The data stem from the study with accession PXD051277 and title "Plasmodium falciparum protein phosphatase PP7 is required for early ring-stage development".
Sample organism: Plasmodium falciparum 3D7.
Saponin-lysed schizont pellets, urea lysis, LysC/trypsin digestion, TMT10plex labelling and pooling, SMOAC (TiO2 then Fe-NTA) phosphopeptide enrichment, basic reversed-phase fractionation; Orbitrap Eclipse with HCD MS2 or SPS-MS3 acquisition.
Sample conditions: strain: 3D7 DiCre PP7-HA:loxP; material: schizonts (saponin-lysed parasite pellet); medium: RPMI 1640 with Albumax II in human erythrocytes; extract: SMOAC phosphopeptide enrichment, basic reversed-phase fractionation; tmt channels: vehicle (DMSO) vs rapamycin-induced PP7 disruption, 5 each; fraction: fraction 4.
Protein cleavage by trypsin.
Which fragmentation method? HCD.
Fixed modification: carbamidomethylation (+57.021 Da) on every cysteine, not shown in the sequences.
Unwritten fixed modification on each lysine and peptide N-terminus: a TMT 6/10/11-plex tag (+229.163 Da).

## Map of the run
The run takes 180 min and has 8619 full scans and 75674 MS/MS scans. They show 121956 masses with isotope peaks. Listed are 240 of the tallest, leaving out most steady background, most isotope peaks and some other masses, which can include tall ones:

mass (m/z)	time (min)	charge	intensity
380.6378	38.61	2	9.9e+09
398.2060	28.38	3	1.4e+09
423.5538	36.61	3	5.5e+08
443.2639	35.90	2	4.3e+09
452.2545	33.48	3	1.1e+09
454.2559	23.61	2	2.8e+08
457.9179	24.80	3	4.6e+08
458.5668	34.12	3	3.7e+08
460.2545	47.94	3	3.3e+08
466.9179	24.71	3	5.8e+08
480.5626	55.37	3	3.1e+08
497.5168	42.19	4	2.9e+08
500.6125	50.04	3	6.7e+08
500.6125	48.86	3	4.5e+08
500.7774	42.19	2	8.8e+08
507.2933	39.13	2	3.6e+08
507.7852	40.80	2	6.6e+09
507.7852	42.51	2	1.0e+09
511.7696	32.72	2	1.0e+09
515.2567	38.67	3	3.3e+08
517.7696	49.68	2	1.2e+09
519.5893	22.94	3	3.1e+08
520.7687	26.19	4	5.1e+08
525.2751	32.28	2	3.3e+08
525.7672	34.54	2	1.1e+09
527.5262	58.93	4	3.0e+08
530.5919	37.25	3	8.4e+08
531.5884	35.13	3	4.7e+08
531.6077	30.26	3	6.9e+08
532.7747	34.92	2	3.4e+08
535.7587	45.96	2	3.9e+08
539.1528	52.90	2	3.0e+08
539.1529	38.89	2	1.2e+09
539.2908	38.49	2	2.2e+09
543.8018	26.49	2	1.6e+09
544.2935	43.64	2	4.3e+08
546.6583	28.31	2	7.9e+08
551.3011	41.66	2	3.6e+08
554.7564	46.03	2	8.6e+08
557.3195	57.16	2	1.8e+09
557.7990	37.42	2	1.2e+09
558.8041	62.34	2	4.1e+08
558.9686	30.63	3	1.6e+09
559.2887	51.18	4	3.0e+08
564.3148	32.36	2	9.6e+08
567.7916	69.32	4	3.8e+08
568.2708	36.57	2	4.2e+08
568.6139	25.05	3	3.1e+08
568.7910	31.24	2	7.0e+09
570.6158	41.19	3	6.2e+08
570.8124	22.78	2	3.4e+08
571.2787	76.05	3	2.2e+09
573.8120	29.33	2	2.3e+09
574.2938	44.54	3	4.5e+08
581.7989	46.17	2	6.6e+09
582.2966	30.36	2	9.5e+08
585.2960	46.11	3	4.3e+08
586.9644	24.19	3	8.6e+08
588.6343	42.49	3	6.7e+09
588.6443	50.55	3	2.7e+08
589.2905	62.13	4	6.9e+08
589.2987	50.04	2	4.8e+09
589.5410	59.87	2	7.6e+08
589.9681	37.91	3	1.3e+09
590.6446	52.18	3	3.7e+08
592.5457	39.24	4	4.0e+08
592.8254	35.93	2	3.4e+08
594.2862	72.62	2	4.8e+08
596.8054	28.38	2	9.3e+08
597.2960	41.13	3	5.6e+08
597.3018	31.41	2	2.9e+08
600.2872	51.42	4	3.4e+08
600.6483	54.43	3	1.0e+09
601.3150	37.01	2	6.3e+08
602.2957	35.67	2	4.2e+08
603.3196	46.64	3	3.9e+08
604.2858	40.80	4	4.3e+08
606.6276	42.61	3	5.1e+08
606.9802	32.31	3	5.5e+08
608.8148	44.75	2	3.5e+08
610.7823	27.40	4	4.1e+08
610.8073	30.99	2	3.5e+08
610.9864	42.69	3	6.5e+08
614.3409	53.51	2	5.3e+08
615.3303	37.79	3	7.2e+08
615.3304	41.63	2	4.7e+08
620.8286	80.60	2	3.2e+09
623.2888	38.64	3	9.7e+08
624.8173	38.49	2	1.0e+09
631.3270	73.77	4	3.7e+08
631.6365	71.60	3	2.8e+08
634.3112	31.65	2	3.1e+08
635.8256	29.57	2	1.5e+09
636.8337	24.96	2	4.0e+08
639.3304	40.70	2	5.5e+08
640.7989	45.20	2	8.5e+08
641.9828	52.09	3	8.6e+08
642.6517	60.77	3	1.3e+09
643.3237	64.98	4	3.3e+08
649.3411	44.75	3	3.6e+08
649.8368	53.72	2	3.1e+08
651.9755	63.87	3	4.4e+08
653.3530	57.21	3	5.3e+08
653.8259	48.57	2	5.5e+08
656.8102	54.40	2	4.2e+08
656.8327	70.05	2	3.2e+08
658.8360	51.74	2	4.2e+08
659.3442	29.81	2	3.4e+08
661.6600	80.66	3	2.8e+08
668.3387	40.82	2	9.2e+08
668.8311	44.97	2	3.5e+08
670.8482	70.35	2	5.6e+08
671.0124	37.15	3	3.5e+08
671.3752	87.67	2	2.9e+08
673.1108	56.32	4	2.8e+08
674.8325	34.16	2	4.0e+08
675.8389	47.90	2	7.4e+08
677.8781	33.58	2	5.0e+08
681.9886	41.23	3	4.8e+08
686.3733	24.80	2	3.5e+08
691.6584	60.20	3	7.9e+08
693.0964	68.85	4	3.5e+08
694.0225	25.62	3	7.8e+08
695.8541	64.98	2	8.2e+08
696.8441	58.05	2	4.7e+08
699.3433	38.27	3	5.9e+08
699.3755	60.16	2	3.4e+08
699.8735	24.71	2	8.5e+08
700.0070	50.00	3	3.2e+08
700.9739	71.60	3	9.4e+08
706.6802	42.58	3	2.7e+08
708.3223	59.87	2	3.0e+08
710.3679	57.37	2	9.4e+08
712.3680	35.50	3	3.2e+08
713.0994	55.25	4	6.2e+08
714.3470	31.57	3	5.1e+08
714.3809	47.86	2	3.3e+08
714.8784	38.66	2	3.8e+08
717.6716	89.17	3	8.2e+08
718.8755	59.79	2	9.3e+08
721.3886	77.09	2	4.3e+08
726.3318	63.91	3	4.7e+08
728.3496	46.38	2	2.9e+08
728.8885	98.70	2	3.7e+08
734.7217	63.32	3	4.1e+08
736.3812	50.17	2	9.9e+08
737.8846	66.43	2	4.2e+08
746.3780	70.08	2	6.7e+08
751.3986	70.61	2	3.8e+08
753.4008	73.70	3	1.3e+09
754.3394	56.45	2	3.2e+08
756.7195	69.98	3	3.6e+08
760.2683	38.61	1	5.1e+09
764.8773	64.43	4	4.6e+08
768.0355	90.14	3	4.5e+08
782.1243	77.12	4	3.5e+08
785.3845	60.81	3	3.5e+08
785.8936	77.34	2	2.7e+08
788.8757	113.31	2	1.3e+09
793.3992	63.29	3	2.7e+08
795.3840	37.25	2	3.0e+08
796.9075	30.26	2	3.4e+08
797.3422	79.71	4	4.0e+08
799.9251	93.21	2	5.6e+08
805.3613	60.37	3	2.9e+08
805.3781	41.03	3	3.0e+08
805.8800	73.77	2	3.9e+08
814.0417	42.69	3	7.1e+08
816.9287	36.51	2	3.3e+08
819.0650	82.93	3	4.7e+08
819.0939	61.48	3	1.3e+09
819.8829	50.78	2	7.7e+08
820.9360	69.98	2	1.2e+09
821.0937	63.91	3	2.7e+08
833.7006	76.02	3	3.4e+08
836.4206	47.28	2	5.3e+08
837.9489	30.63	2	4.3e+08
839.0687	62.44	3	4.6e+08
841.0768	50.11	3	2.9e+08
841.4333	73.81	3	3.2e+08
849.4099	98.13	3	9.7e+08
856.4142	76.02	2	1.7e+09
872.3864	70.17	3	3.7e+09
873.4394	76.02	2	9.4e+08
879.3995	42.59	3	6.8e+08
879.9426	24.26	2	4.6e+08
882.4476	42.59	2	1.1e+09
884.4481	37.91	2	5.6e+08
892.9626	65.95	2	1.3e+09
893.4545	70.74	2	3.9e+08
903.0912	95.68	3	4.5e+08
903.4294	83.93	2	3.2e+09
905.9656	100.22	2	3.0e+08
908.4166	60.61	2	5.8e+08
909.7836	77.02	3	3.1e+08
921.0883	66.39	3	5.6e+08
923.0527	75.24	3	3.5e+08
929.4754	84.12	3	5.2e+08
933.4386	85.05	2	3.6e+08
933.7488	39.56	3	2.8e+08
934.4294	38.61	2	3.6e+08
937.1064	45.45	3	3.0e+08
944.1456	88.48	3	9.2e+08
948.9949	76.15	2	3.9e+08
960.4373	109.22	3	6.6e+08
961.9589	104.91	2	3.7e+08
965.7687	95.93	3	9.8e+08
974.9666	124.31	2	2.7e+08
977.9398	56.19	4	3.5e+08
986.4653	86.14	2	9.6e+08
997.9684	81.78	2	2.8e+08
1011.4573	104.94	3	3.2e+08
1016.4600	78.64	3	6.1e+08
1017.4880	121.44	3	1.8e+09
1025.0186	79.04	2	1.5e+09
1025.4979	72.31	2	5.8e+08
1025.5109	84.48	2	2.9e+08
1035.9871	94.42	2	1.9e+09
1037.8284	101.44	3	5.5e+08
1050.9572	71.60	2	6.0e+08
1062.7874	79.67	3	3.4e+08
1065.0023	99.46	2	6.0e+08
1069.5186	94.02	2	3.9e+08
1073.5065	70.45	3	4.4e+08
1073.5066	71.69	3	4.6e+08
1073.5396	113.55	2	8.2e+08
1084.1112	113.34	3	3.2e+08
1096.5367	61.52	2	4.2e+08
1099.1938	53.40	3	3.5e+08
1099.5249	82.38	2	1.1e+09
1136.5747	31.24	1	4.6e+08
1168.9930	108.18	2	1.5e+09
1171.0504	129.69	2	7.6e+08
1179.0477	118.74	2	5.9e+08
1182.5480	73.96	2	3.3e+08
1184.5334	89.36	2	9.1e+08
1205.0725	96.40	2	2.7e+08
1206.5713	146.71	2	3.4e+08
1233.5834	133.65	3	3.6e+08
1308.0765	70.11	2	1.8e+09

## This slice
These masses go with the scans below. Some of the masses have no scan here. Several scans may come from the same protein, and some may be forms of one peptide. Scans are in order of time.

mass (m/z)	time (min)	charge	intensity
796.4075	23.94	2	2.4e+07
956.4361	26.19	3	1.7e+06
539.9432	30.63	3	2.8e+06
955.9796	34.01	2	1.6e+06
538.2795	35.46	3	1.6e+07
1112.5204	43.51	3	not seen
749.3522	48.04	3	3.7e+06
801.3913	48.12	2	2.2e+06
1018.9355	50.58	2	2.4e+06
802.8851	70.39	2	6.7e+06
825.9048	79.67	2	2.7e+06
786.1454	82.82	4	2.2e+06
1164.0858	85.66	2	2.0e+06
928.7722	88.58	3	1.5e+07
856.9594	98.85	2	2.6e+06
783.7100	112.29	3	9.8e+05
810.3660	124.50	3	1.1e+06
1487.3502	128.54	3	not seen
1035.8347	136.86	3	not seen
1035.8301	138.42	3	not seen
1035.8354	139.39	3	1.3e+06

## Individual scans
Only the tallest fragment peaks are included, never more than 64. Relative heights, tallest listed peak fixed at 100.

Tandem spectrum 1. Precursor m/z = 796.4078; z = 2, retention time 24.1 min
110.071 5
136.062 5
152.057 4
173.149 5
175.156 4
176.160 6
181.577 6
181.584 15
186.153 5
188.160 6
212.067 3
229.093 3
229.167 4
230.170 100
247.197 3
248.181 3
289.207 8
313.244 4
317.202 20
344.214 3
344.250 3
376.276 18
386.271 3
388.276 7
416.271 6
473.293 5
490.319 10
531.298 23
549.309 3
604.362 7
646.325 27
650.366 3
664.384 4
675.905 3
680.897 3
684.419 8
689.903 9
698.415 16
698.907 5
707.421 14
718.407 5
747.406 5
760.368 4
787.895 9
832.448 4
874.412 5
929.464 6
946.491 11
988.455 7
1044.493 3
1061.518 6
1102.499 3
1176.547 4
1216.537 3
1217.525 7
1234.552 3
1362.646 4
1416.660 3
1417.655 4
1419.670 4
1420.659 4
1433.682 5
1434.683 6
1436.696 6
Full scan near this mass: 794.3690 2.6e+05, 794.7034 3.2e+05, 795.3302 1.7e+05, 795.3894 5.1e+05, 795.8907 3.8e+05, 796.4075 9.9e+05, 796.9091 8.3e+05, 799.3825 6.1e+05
Fragment ions: 230.170: tag ion; 289.207: a1; 317.202: b1; 376.276: y1; 388.276: a2; 416.271: b2; 473.293: y2-17; 490.319: y2; 531.298: b3; 604.362: y3; 646.325: b4; 718.407: y4; 760.368: b5; 787.895: prec-17^2; 832.448: y5; 874.412: b6; 929.464: y6-17; 946.491: y6; 988.455: b7; 1044.493: y7-17; 1061.518: y7; 1102.499: b8; 1176.547: y8; 1216.537: b9
Assignment: SVDDNNNNNK
Probability correct: 99%

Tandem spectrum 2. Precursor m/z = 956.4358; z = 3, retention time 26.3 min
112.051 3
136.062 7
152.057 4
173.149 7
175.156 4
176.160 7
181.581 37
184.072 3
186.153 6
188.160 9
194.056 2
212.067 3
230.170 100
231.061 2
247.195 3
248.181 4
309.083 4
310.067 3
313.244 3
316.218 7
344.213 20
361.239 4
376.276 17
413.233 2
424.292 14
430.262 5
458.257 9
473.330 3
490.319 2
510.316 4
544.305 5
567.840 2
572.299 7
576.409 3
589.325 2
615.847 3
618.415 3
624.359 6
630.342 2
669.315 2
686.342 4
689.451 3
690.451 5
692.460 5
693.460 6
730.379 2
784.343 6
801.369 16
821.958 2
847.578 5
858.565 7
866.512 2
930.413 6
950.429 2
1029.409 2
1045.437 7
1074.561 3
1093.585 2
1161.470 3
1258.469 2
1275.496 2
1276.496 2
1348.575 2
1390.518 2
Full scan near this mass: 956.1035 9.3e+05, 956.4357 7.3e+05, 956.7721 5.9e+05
Fragment ions: 230.170: tag ion; 316.218: a1; 344.213: b1; 376.276: y1; 424.292: y3^2; 430.262: a2; 458.257: b2; 510.316: y5^2; 544.305: a3; 572.299: b3; 615.847: y7-17^2; 624.359: y7^2; 669.315: b4-17; 686.342: b4; 730.379: y9-17^2; 784.343: b5-17; 801.369: b5; 847.578: y3; 930.413: b6; 950.429: prec-17^3; 1045.437: b7; 1258.469: b9-17; 1275.496: b9; 1276.496: b9 M+1; 1390.518: b10
Assignment: NNNNDEDDDDNDNNGDNKK isolated at M+1
Probability correct: 95%

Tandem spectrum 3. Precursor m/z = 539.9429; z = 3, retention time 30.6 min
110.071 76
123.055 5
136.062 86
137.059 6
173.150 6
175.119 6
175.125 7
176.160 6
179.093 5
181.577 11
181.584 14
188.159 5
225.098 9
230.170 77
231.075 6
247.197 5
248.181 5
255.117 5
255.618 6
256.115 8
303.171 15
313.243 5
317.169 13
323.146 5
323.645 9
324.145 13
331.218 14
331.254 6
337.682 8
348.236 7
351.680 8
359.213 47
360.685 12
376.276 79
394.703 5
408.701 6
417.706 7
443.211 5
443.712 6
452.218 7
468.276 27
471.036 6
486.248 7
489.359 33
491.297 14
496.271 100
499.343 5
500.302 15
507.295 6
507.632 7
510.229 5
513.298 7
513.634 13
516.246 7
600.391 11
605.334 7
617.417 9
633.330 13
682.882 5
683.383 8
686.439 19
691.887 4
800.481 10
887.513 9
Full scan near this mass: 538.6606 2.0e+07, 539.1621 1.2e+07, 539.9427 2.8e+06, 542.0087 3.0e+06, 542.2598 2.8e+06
Fragment ions: 110.071: imm(H); 225.098: int(HS); 230.170: tag ion; 317.169: b3^2; 331.218: a1; 351.680: b4-18^2; 359.213: b1; 360.685: b4^2; 376.276: y1; 408.701: b5-18^2; 417.706: b5^2; 452.218: b6-98^2; 468.276: a2; 489.359: y2; 496.271: b2; 516.246: b7-98^2; 600.391: y3-17; 605.334: a3; 617.417: y3; 633.330: b3; 686.439: y4-98; 800.481: y5-98; 887.513: y6-98
Assignment: EHHSNS(+79.97)QIK
Probability correct: 90%
Runners-up: EHHS(+79.97)NSQIK (10%)
These differ only in where the modification sits.

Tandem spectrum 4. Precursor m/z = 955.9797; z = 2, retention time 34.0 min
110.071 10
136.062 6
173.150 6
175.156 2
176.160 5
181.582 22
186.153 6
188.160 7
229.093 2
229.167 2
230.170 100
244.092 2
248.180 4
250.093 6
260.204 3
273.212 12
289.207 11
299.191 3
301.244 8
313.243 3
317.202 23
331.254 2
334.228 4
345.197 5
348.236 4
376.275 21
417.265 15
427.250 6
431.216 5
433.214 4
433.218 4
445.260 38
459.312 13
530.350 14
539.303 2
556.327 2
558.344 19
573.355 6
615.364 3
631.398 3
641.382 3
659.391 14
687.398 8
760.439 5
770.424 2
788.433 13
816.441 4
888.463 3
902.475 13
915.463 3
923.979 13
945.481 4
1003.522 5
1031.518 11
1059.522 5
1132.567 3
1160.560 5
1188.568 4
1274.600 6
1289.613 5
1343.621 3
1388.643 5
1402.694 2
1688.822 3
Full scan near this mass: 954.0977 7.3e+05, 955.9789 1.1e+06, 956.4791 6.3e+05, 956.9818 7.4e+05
Fragment ions: 230.170: tag ion; 289.207: a1; 317.202: b1; 376.275: y1; 417.265: a2; 427.250: b2-18; 445.260: b2; 459.312: y2-64; 530.350: a3; 558.344: b3; 573.355: y3-64; 631.398: a4; 641.382: b4-18; 659.391: b4; 687.398: y4-64; 760.439: a5; 770.424: b5-18; 788.433: b5; 816.441: y5-64; 902.475: b6; 923.979: prec-64^2; 945.481: y6-64; 1003.522: a7; 1031.518: b7; 1059.522: y7-64; 1132.567: a8; 1160.560: b8; 1188.568: y8-64; 1274.600: b9; 1289.613: y9-64; 1388.643: b10; 1402.694: y10-64
Assignment: SQLTENEENNM(+15.99)K
Probability correct: 99%

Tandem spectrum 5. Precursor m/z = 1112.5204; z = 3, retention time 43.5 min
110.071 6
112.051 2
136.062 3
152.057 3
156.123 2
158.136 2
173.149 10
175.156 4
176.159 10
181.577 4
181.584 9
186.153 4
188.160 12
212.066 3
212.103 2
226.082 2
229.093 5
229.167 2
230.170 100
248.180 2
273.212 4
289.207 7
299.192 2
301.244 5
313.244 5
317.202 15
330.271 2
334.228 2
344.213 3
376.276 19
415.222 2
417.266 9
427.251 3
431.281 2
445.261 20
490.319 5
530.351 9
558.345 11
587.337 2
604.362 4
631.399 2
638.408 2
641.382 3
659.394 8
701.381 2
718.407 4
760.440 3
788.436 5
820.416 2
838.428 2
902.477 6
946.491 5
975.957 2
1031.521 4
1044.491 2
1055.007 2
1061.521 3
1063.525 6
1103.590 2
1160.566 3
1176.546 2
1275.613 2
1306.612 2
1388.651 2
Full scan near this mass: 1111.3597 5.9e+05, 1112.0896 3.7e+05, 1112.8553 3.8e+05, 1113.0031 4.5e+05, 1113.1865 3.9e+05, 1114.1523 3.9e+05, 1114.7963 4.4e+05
Fragment ions: 230.170: tag ion; 289.207: a1; 317.202: b1; 376.276: y1; 417.266: a2; 427.251: b2-18; 445.261: b2; 490.319: y2; 530.351: a3; 558.345: b3; 587.337: y3-17; 604.362: y3; 631.399: a4; 641.382: b4-18; 659.394: b4; 701.381: y4-17; 718.407: y4; 760.440: a5; 788.436: b5; 902.477: b6; 946.491: y6; 1031.521: b7; 1044.491: y7-17; 1061.521: y7; 1160.566: b8; 1176.546: y8; 1275.613: y9; 1388.651: b10
Assignment: SQLTENEENNM(+15.99)KS(+79.97)VDDNNNNNK isolated at M+1
Probability correct: 99%

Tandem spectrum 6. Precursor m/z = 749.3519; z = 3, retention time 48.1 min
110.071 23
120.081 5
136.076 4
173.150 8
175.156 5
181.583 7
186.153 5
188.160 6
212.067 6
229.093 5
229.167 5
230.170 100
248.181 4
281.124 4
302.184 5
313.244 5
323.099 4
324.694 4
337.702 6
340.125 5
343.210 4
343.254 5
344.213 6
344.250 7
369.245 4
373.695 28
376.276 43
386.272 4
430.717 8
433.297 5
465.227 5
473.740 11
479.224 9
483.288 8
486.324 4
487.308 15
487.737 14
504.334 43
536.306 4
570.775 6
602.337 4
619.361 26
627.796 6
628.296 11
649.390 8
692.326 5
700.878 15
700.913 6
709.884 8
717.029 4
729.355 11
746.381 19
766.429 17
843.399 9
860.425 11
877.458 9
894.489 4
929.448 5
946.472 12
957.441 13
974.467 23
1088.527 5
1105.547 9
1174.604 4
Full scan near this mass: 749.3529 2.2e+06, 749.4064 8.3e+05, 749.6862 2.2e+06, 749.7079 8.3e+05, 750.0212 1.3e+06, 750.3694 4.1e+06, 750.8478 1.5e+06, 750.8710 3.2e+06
Fragment ions: 120.081: imm(F); 229.093: int(NN); 230.170: tag ion; 373.695: b4^2; 376.276: y1; 386.272: b1; 430.717: b5^2; 479.224: b6-17^2; 483.288: b2-17; 486.324: y2-18; 487.308: y2-17; 487.737: b6^2; 504.334: y2; 570.775: b8-98^2; 602.337: y3-17; 619.361: y3; 627.796: b9-98^2; 729.355: b4-17; 746.381: b4; 766.429: y4; 843.399: b5-17; 860.425: b5; 877.458: y5-17; 894.489: y5; 946.472: a6; 957.441: b6-17; 974.467: b6; 1174.604: y8-98
Assignment: RNMDNNPS(+79.97)NQFDQK
Probability correct: 99%

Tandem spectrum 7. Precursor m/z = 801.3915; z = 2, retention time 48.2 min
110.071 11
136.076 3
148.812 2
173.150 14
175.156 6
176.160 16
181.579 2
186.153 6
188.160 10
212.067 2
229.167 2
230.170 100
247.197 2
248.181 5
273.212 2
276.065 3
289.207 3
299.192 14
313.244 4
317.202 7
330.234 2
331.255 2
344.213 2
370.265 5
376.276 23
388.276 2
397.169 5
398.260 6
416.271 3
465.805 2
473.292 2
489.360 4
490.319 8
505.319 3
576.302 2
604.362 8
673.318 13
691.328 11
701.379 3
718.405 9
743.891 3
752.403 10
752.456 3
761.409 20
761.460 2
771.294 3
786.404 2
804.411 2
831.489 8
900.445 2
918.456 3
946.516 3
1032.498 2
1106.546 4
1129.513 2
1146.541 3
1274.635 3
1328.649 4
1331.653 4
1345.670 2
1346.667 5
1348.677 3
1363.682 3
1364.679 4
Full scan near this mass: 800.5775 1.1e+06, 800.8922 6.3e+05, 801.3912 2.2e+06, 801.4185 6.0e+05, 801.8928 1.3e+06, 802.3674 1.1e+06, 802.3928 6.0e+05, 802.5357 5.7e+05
Fragment ions: 230.170: tag ion; 376.276: y1; 397.169: b1; 398.260: b2-98; 473.292: y2-17; 490.319: y2; 604.362: y3; 673.318: b4-98; 701.379: y4-17; 718.405: y4; 752.403: prec-98^2; 771.294: b4; 786.404: b5-98; 831.489: y5; 900.445: b6-98; 946.516: y6; 1106.546: y7
Assignment: S(+79.97)VCDINNNK
Probability correct: 99%

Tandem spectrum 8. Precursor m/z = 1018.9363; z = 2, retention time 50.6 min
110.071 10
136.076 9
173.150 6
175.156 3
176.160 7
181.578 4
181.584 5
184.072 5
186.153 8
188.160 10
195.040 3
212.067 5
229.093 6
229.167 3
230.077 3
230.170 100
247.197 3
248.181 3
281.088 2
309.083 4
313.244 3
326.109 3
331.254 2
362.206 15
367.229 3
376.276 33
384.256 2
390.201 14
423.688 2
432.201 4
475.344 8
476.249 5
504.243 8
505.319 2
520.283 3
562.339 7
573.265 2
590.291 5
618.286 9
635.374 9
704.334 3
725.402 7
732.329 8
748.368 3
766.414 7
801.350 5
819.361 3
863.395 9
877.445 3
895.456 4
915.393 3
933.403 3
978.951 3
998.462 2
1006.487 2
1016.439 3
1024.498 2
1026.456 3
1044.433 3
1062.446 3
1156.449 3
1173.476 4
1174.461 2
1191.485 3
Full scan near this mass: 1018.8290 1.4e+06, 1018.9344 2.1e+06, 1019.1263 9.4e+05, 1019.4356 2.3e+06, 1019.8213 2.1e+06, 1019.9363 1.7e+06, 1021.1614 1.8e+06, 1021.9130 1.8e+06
Fragment ions: 230.170: tag ion; 362.206: a1; 376.276: y1; 390.201: b1; 475.344: y2; 476.249: a2; 504.243: b2; 590.291: a3; 618.286: b3; 635.374: y3; 704.334: a4; 732.329: b4; 766.414: y4; 801.350: b5-98; 877.445: y5-18; 895.456: y5; 915.393: b6-98; 1006.487: y6-18; 1024.498: y6; 1044.433: b7-98; 1173.476: b8-98
Assignment: CNNNS(+79.97)NEEMCVK
Probability correct: 99%

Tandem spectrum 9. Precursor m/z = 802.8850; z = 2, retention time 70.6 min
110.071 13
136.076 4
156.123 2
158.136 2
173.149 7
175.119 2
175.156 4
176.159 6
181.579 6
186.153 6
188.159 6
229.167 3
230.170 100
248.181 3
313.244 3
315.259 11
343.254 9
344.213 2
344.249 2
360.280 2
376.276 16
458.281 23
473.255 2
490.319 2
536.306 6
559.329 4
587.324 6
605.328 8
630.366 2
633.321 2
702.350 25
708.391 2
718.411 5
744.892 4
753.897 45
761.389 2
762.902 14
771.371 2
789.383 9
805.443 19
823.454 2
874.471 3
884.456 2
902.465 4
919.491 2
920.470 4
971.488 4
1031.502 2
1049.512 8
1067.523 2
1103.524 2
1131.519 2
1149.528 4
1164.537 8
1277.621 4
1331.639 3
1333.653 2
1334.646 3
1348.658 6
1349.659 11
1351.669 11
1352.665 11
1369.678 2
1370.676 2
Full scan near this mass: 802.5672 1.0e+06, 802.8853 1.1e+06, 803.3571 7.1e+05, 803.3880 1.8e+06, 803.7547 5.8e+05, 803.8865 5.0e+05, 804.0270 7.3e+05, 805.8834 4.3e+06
Fragment ions: 230.170: tag ion; 315.259: a1; 343.254: b1; 376.276: y1; 458.281: b2; 536.306: y2; 559.329: a3; 587.324: b3; 605.328: y3-98; 702.350: b4; 718.411: y4-98; 753.897: prec-98^2; 761.389: a5; 771.371: b5-18; 789.383: b5; 805.443: y5-98; 874.471: a6; 884.456: b6-18; 902.465: b6; 920.470: y6-98; 971.488: b7-98; 1049.512: y7-98; 1131.519: b8-98; 1164.537: y8-98
Assignment: IDEDSLS(+79.97)CK
Probability correct: 99%

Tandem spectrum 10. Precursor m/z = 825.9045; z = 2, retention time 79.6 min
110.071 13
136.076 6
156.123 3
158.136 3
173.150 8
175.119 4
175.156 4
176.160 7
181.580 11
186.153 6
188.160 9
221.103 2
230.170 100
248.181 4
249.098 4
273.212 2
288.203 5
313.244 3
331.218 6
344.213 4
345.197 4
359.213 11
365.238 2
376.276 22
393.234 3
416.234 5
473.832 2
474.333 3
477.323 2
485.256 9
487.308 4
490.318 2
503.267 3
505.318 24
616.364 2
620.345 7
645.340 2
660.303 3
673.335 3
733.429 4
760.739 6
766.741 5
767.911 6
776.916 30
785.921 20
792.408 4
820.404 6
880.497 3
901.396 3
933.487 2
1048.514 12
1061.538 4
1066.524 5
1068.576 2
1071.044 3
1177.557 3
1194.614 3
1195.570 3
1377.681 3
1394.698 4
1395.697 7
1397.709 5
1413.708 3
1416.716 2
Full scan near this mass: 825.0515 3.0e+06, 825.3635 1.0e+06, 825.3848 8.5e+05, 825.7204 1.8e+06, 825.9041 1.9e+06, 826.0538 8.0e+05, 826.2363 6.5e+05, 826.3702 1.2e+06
Fragment ions: 230.170: tag ion; 331.218: a1; 359.213: b1; 376.276: y1; 416.234: b2; 485.256: b3-98; 487.308: y2-18; 505.318: y2; 620.345: y3; 673.335: b5-98; 733.429: y4; 776.916: prec-98^2; 820.404: b6-98; 880.497: y5; 933.487: b7-98; 1048.514: b8-98; 1068.576: y7; 1177.557: b9-98; 1194.614: y9-98
Assignment: EGS(+79.97)STFLDEK
Probability correct: 45%
Runners-up: EGSS(+79.97)TFLDEK (35%); EGSST(+79.97)FLDEK (20%)
These differ only in where the modification sits.

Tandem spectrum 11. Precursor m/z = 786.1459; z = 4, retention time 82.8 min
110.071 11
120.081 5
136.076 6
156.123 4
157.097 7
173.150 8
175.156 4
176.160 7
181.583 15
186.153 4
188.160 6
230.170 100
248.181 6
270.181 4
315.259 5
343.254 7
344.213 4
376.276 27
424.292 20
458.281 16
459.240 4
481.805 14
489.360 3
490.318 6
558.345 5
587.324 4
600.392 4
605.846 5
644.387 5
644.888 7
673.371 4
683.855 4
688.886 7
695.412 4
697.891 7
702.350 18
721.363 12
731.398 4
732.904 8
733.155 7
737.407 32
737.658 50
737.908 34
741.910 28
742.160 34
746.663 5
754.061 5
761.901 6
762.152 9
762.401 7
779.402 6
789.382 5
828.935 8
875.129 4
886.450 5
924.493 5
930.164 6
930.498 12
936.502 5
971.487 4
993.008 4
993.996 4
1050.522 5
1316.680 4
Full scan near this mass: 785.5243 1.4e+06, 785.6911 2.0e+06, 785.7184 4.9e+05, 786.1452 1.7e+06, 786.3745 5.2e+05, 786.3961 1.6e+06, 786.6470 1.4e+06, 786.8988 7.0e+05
Fragment ions: 230.170: tag ion; 315.259: a1; 343.254: b1; 376.276: y1; 424.292: y3^2; 458.281: b2; 481.805: y4^2; 587.324: b3; 644.387: y7^2; 644.888: y7^2 M+1; 702.350: b4; 789.382: b5; 971.487: b7-98
Assignment: IDEDSLS(+79.97)CKST(+79.97)PIDDNKK
Probability correct: 45%
Runners-up: IDEDSLSCKS(+79.97)T(+79.97)PIDDNKK (30%); IDEDSLS(+79.97)CKS(+79.97)TPIDDNKK (15%)
These differ only in where the modification sits.

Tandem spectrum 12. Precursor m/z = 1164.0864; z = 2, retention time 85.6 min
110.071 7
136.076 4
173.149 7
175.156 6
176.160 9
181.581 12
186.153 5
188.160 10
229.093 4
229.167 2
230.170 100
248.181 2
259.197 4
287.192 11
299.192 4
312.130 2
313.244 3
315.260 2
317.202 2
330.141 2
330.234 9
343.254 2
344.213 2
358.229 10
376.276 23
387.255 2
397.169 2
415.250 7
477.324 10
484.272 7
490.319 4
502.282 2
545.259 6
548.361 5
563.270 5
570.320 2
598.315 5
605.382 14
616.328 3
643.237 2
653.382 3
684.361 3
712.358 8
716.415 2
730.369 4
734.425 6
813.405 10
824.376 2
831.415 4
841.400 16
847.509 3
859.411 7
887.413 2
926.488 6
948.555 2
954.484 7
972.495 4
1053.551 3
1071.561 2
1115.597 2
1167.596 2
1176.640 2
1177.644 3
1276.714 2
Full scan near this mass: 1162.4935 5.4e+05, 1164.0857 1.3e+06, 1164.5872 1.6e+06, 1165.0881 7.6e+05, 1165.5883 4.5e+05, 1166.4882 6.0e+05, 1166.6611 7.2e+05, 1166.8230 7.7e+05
Fragment ions: 229.093: int(NN); 230.170: tag ion; 259.197: a1; 287.192: b1; 330.141: int(AGSN); 330.234: a2; 358.229: b2; 376.276: y1; 387.255: a3; 415.250: b3; 477.324: y2; 484.272: b4-18; 502.282: b4; 548.361: y3; 598.315: b5-18; 605.382: y4; 616.328: b5; 712.358: b6-18; 716.415: y5-18; 730.369: b6; 734.425: y5; 831.415: a7; 841.400: b7-18; 847.509: y6; 859.411: b7; 954.484: b8-18; 972.495: b8; 1053.551: b9-18; 1071.561: b9; 1167.596: b10-18
Assignment: GAGSNNEIVNNT(+79.97)LEGATK
Probability correct: 50%
Runners-up: GAGS(+79.97)NNEIVNNTLEGATK (45%)
These differ only in where the modification sits.

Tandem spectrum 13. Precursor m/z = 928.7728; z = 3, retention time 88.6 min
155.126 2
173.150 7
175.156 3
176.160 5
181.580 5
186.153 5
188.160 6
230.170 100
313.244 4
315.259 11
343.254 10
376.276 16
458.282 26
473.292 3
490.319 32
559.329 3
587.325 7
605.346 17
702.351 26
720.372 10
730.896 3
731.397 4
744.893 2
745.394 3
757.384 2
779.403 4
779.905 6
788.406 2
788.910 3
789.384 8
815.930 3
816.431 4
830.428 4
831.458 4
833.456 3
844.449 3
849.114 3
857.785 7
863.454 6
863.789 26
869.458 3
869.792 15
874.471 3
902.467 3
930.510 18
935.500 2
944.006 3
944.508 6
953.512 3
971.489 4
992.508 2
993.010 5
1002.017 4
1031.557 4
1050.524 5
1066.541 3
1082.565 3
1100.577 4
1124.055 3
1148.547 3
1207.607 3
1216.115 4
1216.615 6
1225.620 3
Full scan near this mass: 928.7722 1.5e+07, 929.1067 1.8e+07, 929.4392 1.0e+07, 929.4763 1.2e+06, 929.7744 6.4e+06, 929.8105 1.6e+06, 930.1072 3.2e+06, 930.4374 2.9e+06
Relative to scan 9, the neutral mass is about 1179.54 Da heavier. Shared peaks include scan 9's b1, b2, b3, b4, b5, b6 and y1.
Fragment ions: 230.170: tag ion; 315.259: a1; 343.254: b1; 376.276: y1; 458.282: b2; 473.292: y2-17; 490.319: y2; 559.329: a3; 587.325: b3; 605.346: y3; 702.351: b4; 720.372: y4; 744.893: b9-98^2; 745.394: b9-98^2 M+1; 789.384: b5; 816.431: y5-17; 833.456: y5; 874.471: a6; 902.467: b6; 930.510: y6; 971.489: b7-98; 1031.557: y7; 1100.577: y8-98
Assignment: IDEDSLS(+79.97)CKS(+79.97)TPIDDNK
Probability correct: 55%
Runners-up: IDEDSLS(+79.97)CKST(+79.97)PIDDNK (40%)
These differ only in where the modification sits.

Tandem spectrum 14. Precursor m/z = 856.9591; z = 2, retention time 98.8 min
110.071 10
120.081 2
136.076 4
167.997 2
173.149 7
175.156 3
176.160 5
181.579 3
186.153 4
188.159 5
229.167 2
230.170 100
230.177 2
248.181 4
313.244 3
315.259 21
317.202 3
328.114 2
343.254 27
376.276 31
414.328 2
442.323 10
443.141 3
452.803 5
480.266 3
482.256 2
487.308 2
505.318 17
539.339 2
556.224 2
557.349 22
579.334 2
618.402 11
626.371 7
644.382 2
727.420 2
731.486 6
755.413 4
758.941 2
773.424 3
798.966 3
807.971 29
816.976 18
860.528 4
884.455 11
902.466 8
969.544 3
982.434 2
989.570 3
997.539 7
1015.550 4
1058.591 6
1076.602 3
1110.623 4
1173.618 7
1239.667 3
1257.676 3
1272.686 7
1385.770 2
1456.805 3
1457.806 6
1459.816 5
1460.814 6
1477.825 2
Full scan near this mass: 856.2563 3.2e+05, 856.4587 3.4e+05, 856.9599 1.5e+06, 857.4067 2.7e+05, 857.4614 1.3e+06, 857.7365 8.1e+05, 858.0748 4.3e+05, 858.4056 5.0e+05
Fragment ions: 230.170: tag ion; 315.259: a1; 343.254: b1; 376.276: y1; 414.328: a2; 442.323: b2; 487.308: y2-18; 505.318: y2; 539.339: b3-18; 557.349: b3; 618.402: y3; 626.371: b4-98; 731.486: y4; 755.413: b5-98; 807.971: prec-98^2; 860.528: y5; 884.455: b6-98; 982.434: b6; 989.570: y6; 997.539: b7-98; 1058.591: y7-98; 1110.623: b8-98; 1173.618: y8-98; 1239.667: b9-98; 1272.686: y9-98
Assignment: IVDS(+79.97)EEIIEK
Probability correct: 99%

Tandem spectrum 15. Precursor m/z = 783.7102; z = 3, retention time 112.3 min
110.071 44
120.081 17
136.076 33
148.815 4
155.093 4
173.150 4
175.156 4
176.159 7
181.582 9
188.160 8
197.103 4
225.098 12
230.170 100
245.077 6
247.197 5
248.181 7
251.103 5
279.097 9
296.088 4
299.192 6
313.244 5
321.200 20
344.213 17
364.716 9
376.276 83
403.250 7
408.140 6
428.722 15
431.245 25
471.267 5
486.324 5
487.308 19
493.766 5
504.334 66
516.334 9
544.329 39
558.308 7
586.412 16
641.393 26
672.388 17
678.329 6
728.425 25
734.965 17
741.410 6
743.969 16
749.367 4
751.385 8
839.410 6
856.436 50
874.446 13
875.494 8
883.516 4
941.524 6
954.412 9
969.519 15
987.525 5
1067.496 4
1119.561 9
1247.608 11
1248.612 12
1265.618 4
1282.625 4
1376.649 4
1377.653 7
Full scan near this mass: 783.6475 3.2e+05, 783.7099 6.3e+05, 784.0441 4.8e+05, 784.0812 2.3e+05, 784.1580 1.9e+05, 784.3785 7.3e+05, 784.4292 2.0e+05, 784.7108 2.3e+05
Fragment ions: 110.071: imm(H); 120.081: imm(F); 136.076: imm(Y); 197.103: int(SH-28); 225.098: int(SH); 230.170: tag ion; 245.077: int(DE); 251.103: int(YD-28); 279.097: int(YD); 321.200: y3^2; 344.213: b1; 364.716: y4^2; 376.276: y1; 403.250: a2; 408.140: int(YDE); 431.245: b2; 486.324: y2-18; 487.308: y2-17; 493.766: y6-18^2; 504.334: y2; 516.334: a3; 544.329: b3; 641.393: y3; 672.388: b4; 728.425: y4; 741.410: b5-98; 856.436: b6-98; 875.494: y5; 954.412: b6; 969.519: b7-98; 1067.496: b7; 1119.561: y7; 1247.608: b9-98; 1248.612: b9-98 M+1; 1282.625: y8; 1376.649: b10-98; 1377.653: b10-98 M+1
Assignment: NSLQS(+79.97)DIYDEFSHQK
Probability correct: 99%

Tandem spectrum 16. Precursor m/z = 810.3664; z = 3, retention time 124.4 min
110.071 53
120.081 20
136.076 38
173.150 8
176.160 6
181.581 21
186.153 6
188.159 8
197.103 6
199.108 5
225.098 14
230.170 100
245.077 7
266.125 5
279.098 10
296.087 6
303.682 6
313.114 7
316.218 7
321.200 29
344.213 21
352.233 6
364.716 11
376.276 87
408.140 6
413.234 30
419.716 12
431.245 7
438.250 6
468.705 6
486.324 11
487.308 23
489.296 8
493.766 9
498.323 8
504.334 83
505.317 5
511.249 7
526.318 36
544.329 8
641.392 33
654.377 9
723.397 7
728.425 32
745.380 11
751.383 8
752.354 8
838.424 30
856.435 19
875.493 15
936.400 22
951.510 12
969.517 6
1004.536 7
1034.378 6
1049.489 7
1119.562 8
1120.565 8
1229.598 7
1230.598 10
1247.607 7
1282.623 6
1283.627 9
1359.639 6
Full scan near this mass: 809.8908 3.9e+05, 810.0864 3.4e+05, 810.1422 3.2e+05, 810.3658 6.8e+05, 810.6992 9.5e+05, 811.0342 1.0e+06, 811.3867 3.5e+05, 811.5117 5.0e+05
Against scan 15, this peptide measures about 79.97 Da heavier. The peaks in common include that scan's y2, y3, y3^2, y4, y4^2, y5, y7 and y8. Shifted by that mass: scan 15's b4 to 752.354, b6 to 1034.378.
Fragment ions: 110.071: imm(H); 120.081: imm(F); 136.076: imm(Y); 197.103: int(SH-28); 225.098: int(SH); 230.170: tag ion; 245.077: int(DE); 266.125: int(HQ); 279.098: int(YD); 316.218: a1; 321.200: y3^2; 344.213: b1; 364.716: y4^2; 376.276: y1; 408.140: int(YDE); 413.234: b2-98; 438.250: y5^2; 486.324: y2-18; 487.308: y2-17; 493.766: y6-18^2; 504.334: y2; 526.318: b3-98; 641.392: y3; 654.377: b4-98; 728.425: y4; 752.354: b4; 875.493: y5; 936.400: b6-98; 1004.536: y6; 1034.378: b6; 1049.489: b7-98; 1119.562: y7; 1120.565: y7 M+1; 1282.623: y8; 1283.627: y8 M+1
Assignment: NS(+79.97)LQS(+79.97)DIYDEFSHQK
Probability correct: 98%

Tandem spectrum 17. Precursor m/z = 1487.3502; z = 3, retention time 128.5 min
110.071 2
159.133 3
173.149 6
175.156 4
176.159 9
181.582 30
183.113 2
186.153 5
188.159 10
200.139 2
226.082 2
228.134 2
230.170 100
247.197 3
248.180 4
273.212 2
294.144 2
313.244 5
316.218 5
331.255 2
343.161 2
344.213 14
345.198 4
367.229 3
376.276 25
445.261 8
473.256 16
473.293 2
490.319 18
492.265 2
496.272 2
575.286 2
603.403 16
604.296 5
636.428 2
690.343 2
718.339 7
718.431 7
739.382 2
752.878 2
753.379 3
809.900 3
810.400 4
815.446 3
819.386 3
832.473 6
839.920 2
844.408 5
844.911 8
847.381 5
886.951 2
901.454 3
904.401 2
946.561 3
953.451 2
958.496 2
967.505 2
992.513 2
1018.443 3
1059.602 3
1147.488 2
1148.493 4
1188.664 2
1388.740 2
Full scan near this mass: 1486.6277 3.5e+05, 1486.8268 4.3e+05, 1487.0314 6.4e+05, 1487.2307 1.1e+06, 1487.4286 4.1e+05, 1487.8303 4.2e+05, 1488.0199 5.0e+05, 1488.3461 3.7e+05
Fragment ions: 230.170: tag ion; 316.218: a1; 343.161: int(IND); 344.213: b1; 376.276: y1; 445.261: a2; 473.256: b2; 473.293: y2-17; 490.319: y2; 603.403: y3; 604.296: b3; 690.343: a4; 718.339: b4; 718.431: y4; 752.878: b9^2; 753.379: b9^2 M+1; 809.900: b10^2; 810.400: b10^2 M+1; 815.446: y5-17; 819.386: a5; 832.473: y5; 844.408: b11-98^2; 844.911: b11-98^2 M+1; 847.381: b5; 904.401: b6; 1018.443: b7; 1059.602: y7; 1147.488: b8
Assignment: NEMNEGNEKNS(+79.97)ILS(+79.97)QTVS(+79.97)LNGDAEQNINDINK
Probability correct: 45%
Runners-up: NEMNEGNEKNS(+79.97)ILSQT(+79.97)VS(+79.97)LNGDAEQNINDINK (25%); NEMNEGNEKNS(+79.97)ILS(+79.97)QT(+79.97)VSLNGDAEQNINDINK (25%)
These differ only in where the modification sits.

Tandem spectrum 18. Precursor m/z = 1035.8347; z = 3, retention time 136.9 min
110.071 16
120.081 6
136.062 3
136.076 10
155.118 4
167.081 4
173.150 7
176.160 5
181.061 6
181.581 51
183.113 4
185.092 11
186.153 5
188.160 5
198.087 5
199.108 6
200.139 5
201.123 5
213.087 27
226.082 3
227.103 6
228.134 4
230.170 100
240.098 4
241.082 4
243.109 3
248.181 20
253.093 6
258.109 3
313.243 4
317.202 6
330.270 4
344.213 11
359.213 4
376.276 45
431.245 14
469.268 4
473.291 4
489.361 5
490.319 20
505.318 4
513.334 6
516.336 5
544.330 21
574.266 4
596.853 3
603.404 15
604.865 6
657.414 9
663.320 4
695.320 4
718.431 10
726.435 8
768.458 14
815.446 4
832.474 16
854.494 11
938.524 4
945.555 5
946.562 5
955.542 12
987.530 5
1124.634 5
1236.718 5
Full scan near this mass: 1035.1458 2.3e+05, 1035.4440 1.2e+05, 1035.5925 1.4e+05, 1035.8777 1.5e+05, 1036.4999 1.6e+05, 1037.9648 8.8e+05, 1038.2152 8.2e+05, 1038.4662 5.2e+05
Fragment ions: 230.170: tag ion; 344.213: b1; 376.276: y1; 431.245: b2; 490.319: y2; 516.336: a3; 544.330: b3; 603.404: y3; 657.414: b4; 718.431: y4; 726.435: b5-98; 815.446: y5-17; 832.474: y5; 854.494: b6-98; 945.555: y6; 946.562: y6 M+1; 955.542: b7-98
Assignment: NSILS(+79.97)QTVS(+79.97)LNGDAEQNINDINK
Probability correct: 80%
Runners-up: NSILSQT(+79.97)VS(+79.97)LNGDAEQNINDINK (15%)
These differ only in where the modification sits.

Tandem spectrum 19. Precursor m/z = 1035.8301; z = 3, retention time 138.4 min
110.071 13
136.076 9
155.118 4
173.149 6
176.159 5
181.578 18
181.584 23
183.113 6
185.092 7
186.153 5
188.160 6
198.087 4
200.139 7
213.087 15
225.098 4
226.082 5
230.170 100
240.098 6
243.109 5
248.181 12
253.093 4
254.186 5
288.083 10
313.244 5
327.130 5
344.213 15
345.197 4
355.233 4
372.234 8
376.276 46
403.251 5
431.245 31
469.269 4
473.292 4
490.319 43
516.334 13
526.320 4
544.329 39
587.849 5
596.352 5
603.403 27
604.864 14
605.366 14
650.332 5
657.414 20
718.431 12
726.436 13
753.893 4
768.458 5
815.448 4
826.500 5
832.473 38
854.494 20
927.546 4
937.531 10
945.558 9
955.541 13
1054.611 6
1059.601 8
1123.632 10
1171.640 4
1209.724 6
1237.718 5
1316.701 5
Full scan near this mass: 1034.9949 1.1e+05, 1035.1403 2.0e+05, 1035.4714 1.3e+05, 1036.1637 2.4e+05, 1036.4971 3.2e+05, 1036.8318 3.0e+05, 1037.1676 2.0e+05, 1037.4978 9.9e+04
Fragment ions: 230.170: tag ion; 243.109: int(QN); 344.213: b1; 376.276: y1; 403.251: a2; 431.245: b2; 473.292: y2-17; 490.319: y2; 516.334: a3; 526.320: b3-18; 544.329: b3; 603.403: y3; 657.414: b4; 718.431: y4; 726.436: b5-98; 815.448: y5-17; 832.473: y5; 854.494: b6-98; 927.546: y6-18; 945.558: y6; 955.541: b7-98; 1054.611: b8-98; 1059.601: y7; 1316.701: y9
Assignment: NSILS(+79.97)QTVS(+79.97)LNGDAEQNINDINK
Probability correct: 85%
Runners-up: NSILSQT(+79.97)VS(+79.97)LNGDAEQNINDINK (15%)
These differ only in where the modification sits.

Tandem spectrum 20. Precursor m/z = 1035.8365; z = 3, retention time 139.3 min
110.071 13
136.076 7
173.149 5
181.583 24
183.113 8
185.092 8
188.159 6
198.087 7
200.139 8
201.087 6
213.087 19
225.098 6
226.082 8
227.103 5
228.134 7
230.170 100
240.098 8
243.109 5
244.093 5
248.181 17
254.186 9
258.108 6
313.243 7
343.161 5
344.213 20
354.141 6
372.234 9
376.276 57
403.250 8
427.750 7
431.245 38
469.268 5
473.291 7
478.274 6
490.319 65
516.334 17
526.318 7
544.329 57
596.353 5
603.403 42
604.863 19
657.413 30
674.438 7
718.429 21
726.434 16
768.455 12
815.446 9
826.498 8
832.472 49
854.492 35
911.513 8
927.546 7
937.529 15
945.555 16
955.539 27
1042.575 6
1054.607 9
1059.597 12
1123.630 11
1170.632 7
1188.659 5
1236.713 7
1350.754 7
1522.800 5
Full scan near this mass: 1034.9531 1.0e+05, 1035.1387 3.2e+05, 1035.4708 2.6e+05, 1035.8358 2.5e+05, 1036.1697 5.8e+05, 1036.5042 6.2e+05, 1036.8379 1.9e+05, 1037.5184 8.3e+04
The same precursor as scan 19. Shared peaks include scan 19's b4, y1, y2, y3, y4, y5, y6 and y7.
Fragment ions: 200.139: int(LN-28); 201.087: int(AE); 228.134: int(LN); 230.170: tag ion; 240.098: int(EQ-18); 243.109: int(QN); 244.093: int(GDA); 258.108: int(EQ); 343.161: int(IND); 344.213: b1; 376.276: y1; 403.250: a2; 431.245: b2; 490.319: y2; 516.334: a3; 526.318: b3-18; 544.329: b3; 603.403: y3; 657.413: b4; 718.429: y4; 726.434: b5-98; 815.446: y5-17; 832.472: y5; 854.492: b6-98; 927.546: y6-18; 945.555: y6; 955.539: b7-98; 1042.575: y7-17; 1054.607: b8-98; 1059.597: y7; 1170.632: y8-17
Assignment: NSILS(+79.97)QTVS(+79.97)LNGDAEQNINDINK
Probability correct: 98%

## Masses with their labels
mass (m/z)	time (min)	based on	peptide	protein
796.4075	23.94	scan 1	SVDDNNNNNK	NOT family protein, putative (Q8ILS4)
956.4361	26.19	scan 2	NNNNDEDDDDNDNNGDNKK isolated at M+1	NOT family protein, putative (Q8ILS4)
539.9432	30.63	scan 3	EHHSNS(+79.97)QIK (site uncertain)	NOT family protein, putative (Q8ILS4)
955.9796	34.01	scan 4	SQLTENEENNM(+15.99)K	NOT family protein, putative (Q8ILS4)
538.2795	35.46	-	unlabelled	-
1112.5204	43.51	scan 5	SQLTENEENNM(+15.99)KS(+79.97)VDDNNNNNK isolated at M+1	NOT family protein, putative (Q8ILS4)
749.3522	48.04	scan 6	RNMDNNPS(+79.97)NQFDQK	NOT family protein, putative (Q8ILS4)
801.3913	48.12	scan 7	S(+79.97)VCDINNNK	NOT family protein, putative (Q8ILS4)
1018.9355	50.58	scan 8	CNNNS(+79.97)NEEMCVK	NOT family protein, putative (Q8ILS4)
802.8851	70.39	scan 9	IDEDSLS(+79.97)CK	NOT family protein, putative (Q8ILS4)
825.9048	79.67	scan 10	EGS(+79.97)STFLDEK (site uncertain)	NOT family protein, putative (Q8ILS4)
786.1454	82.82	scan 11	IDEDSLS(+79.97)CKST(+79.97)PIDDNKK (site uncertain)	NOT family protein, putative (Q8ILS4)
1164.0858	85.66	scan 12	GAGSNNEIVNNT(+79.97)LEGATK (site uncertain)	NOT family protein, putative (Q8ILS4)
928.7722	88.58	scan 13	IDEDSLS(+79.97)CKS(+79.97)TPIDDNK (site uncertain)	NOT family protein, putative (Q8ILS4)
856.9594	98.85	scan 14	IVDS(+79.97)EEIIEK	NOT family protein, putative (Q8ILS4)
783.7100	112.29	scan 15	NSLQS(+79.97)DIYDEFSHQK	NOT family protein, putative (Q8ILS4)
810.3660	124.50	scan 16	NS(+79.97)LQS(+79.97)DIYDEFSHQK	NOT family protein, putative (Q8ILS4)
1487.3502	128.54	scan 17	NEMNEGNEKNS(+79.97)ILS(+79.97)QTVS(+79.97)LNGDAEQNINDINK (site uncertain)	NOT family protein, putative (Q8ILS4)
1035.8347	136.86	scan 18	NSILS(+79.97)QTVS(+79.97)LNGDAEQNINDINK (site uncertain)	NOT family protein, putative (Q8ILS4)
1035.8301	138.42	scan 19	NSILS(+79.97)QTVS(+79.97)LNGDAEQNINDINK (site uncertain)	NOT family protein, putative (Q8ILS4)
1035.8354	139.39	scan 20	NSILS(+79.97)QTVS(+79.97)LNGDAEQNINDINK	NOT family protein, putative (Q8ILS4)

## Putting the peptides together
- Scans 1, 2, 3, 4, 5, 6, 7, 8, 9, 10, 11, 12, 13, 14, 15, 16, 17, 18, 19 and 20: 17 peptides of NOT family protein, putative (PF3D7_1417200, Q8ILS4). These scans cover residues 403-421, 900-908, 1033-1050, 1055-1063, 1068-1085, 1130-1161, 1167-1181, 1218-1227, 1230-1251, 1935-1946, 2402-2415 and 3485-3494 of its 4466 residues.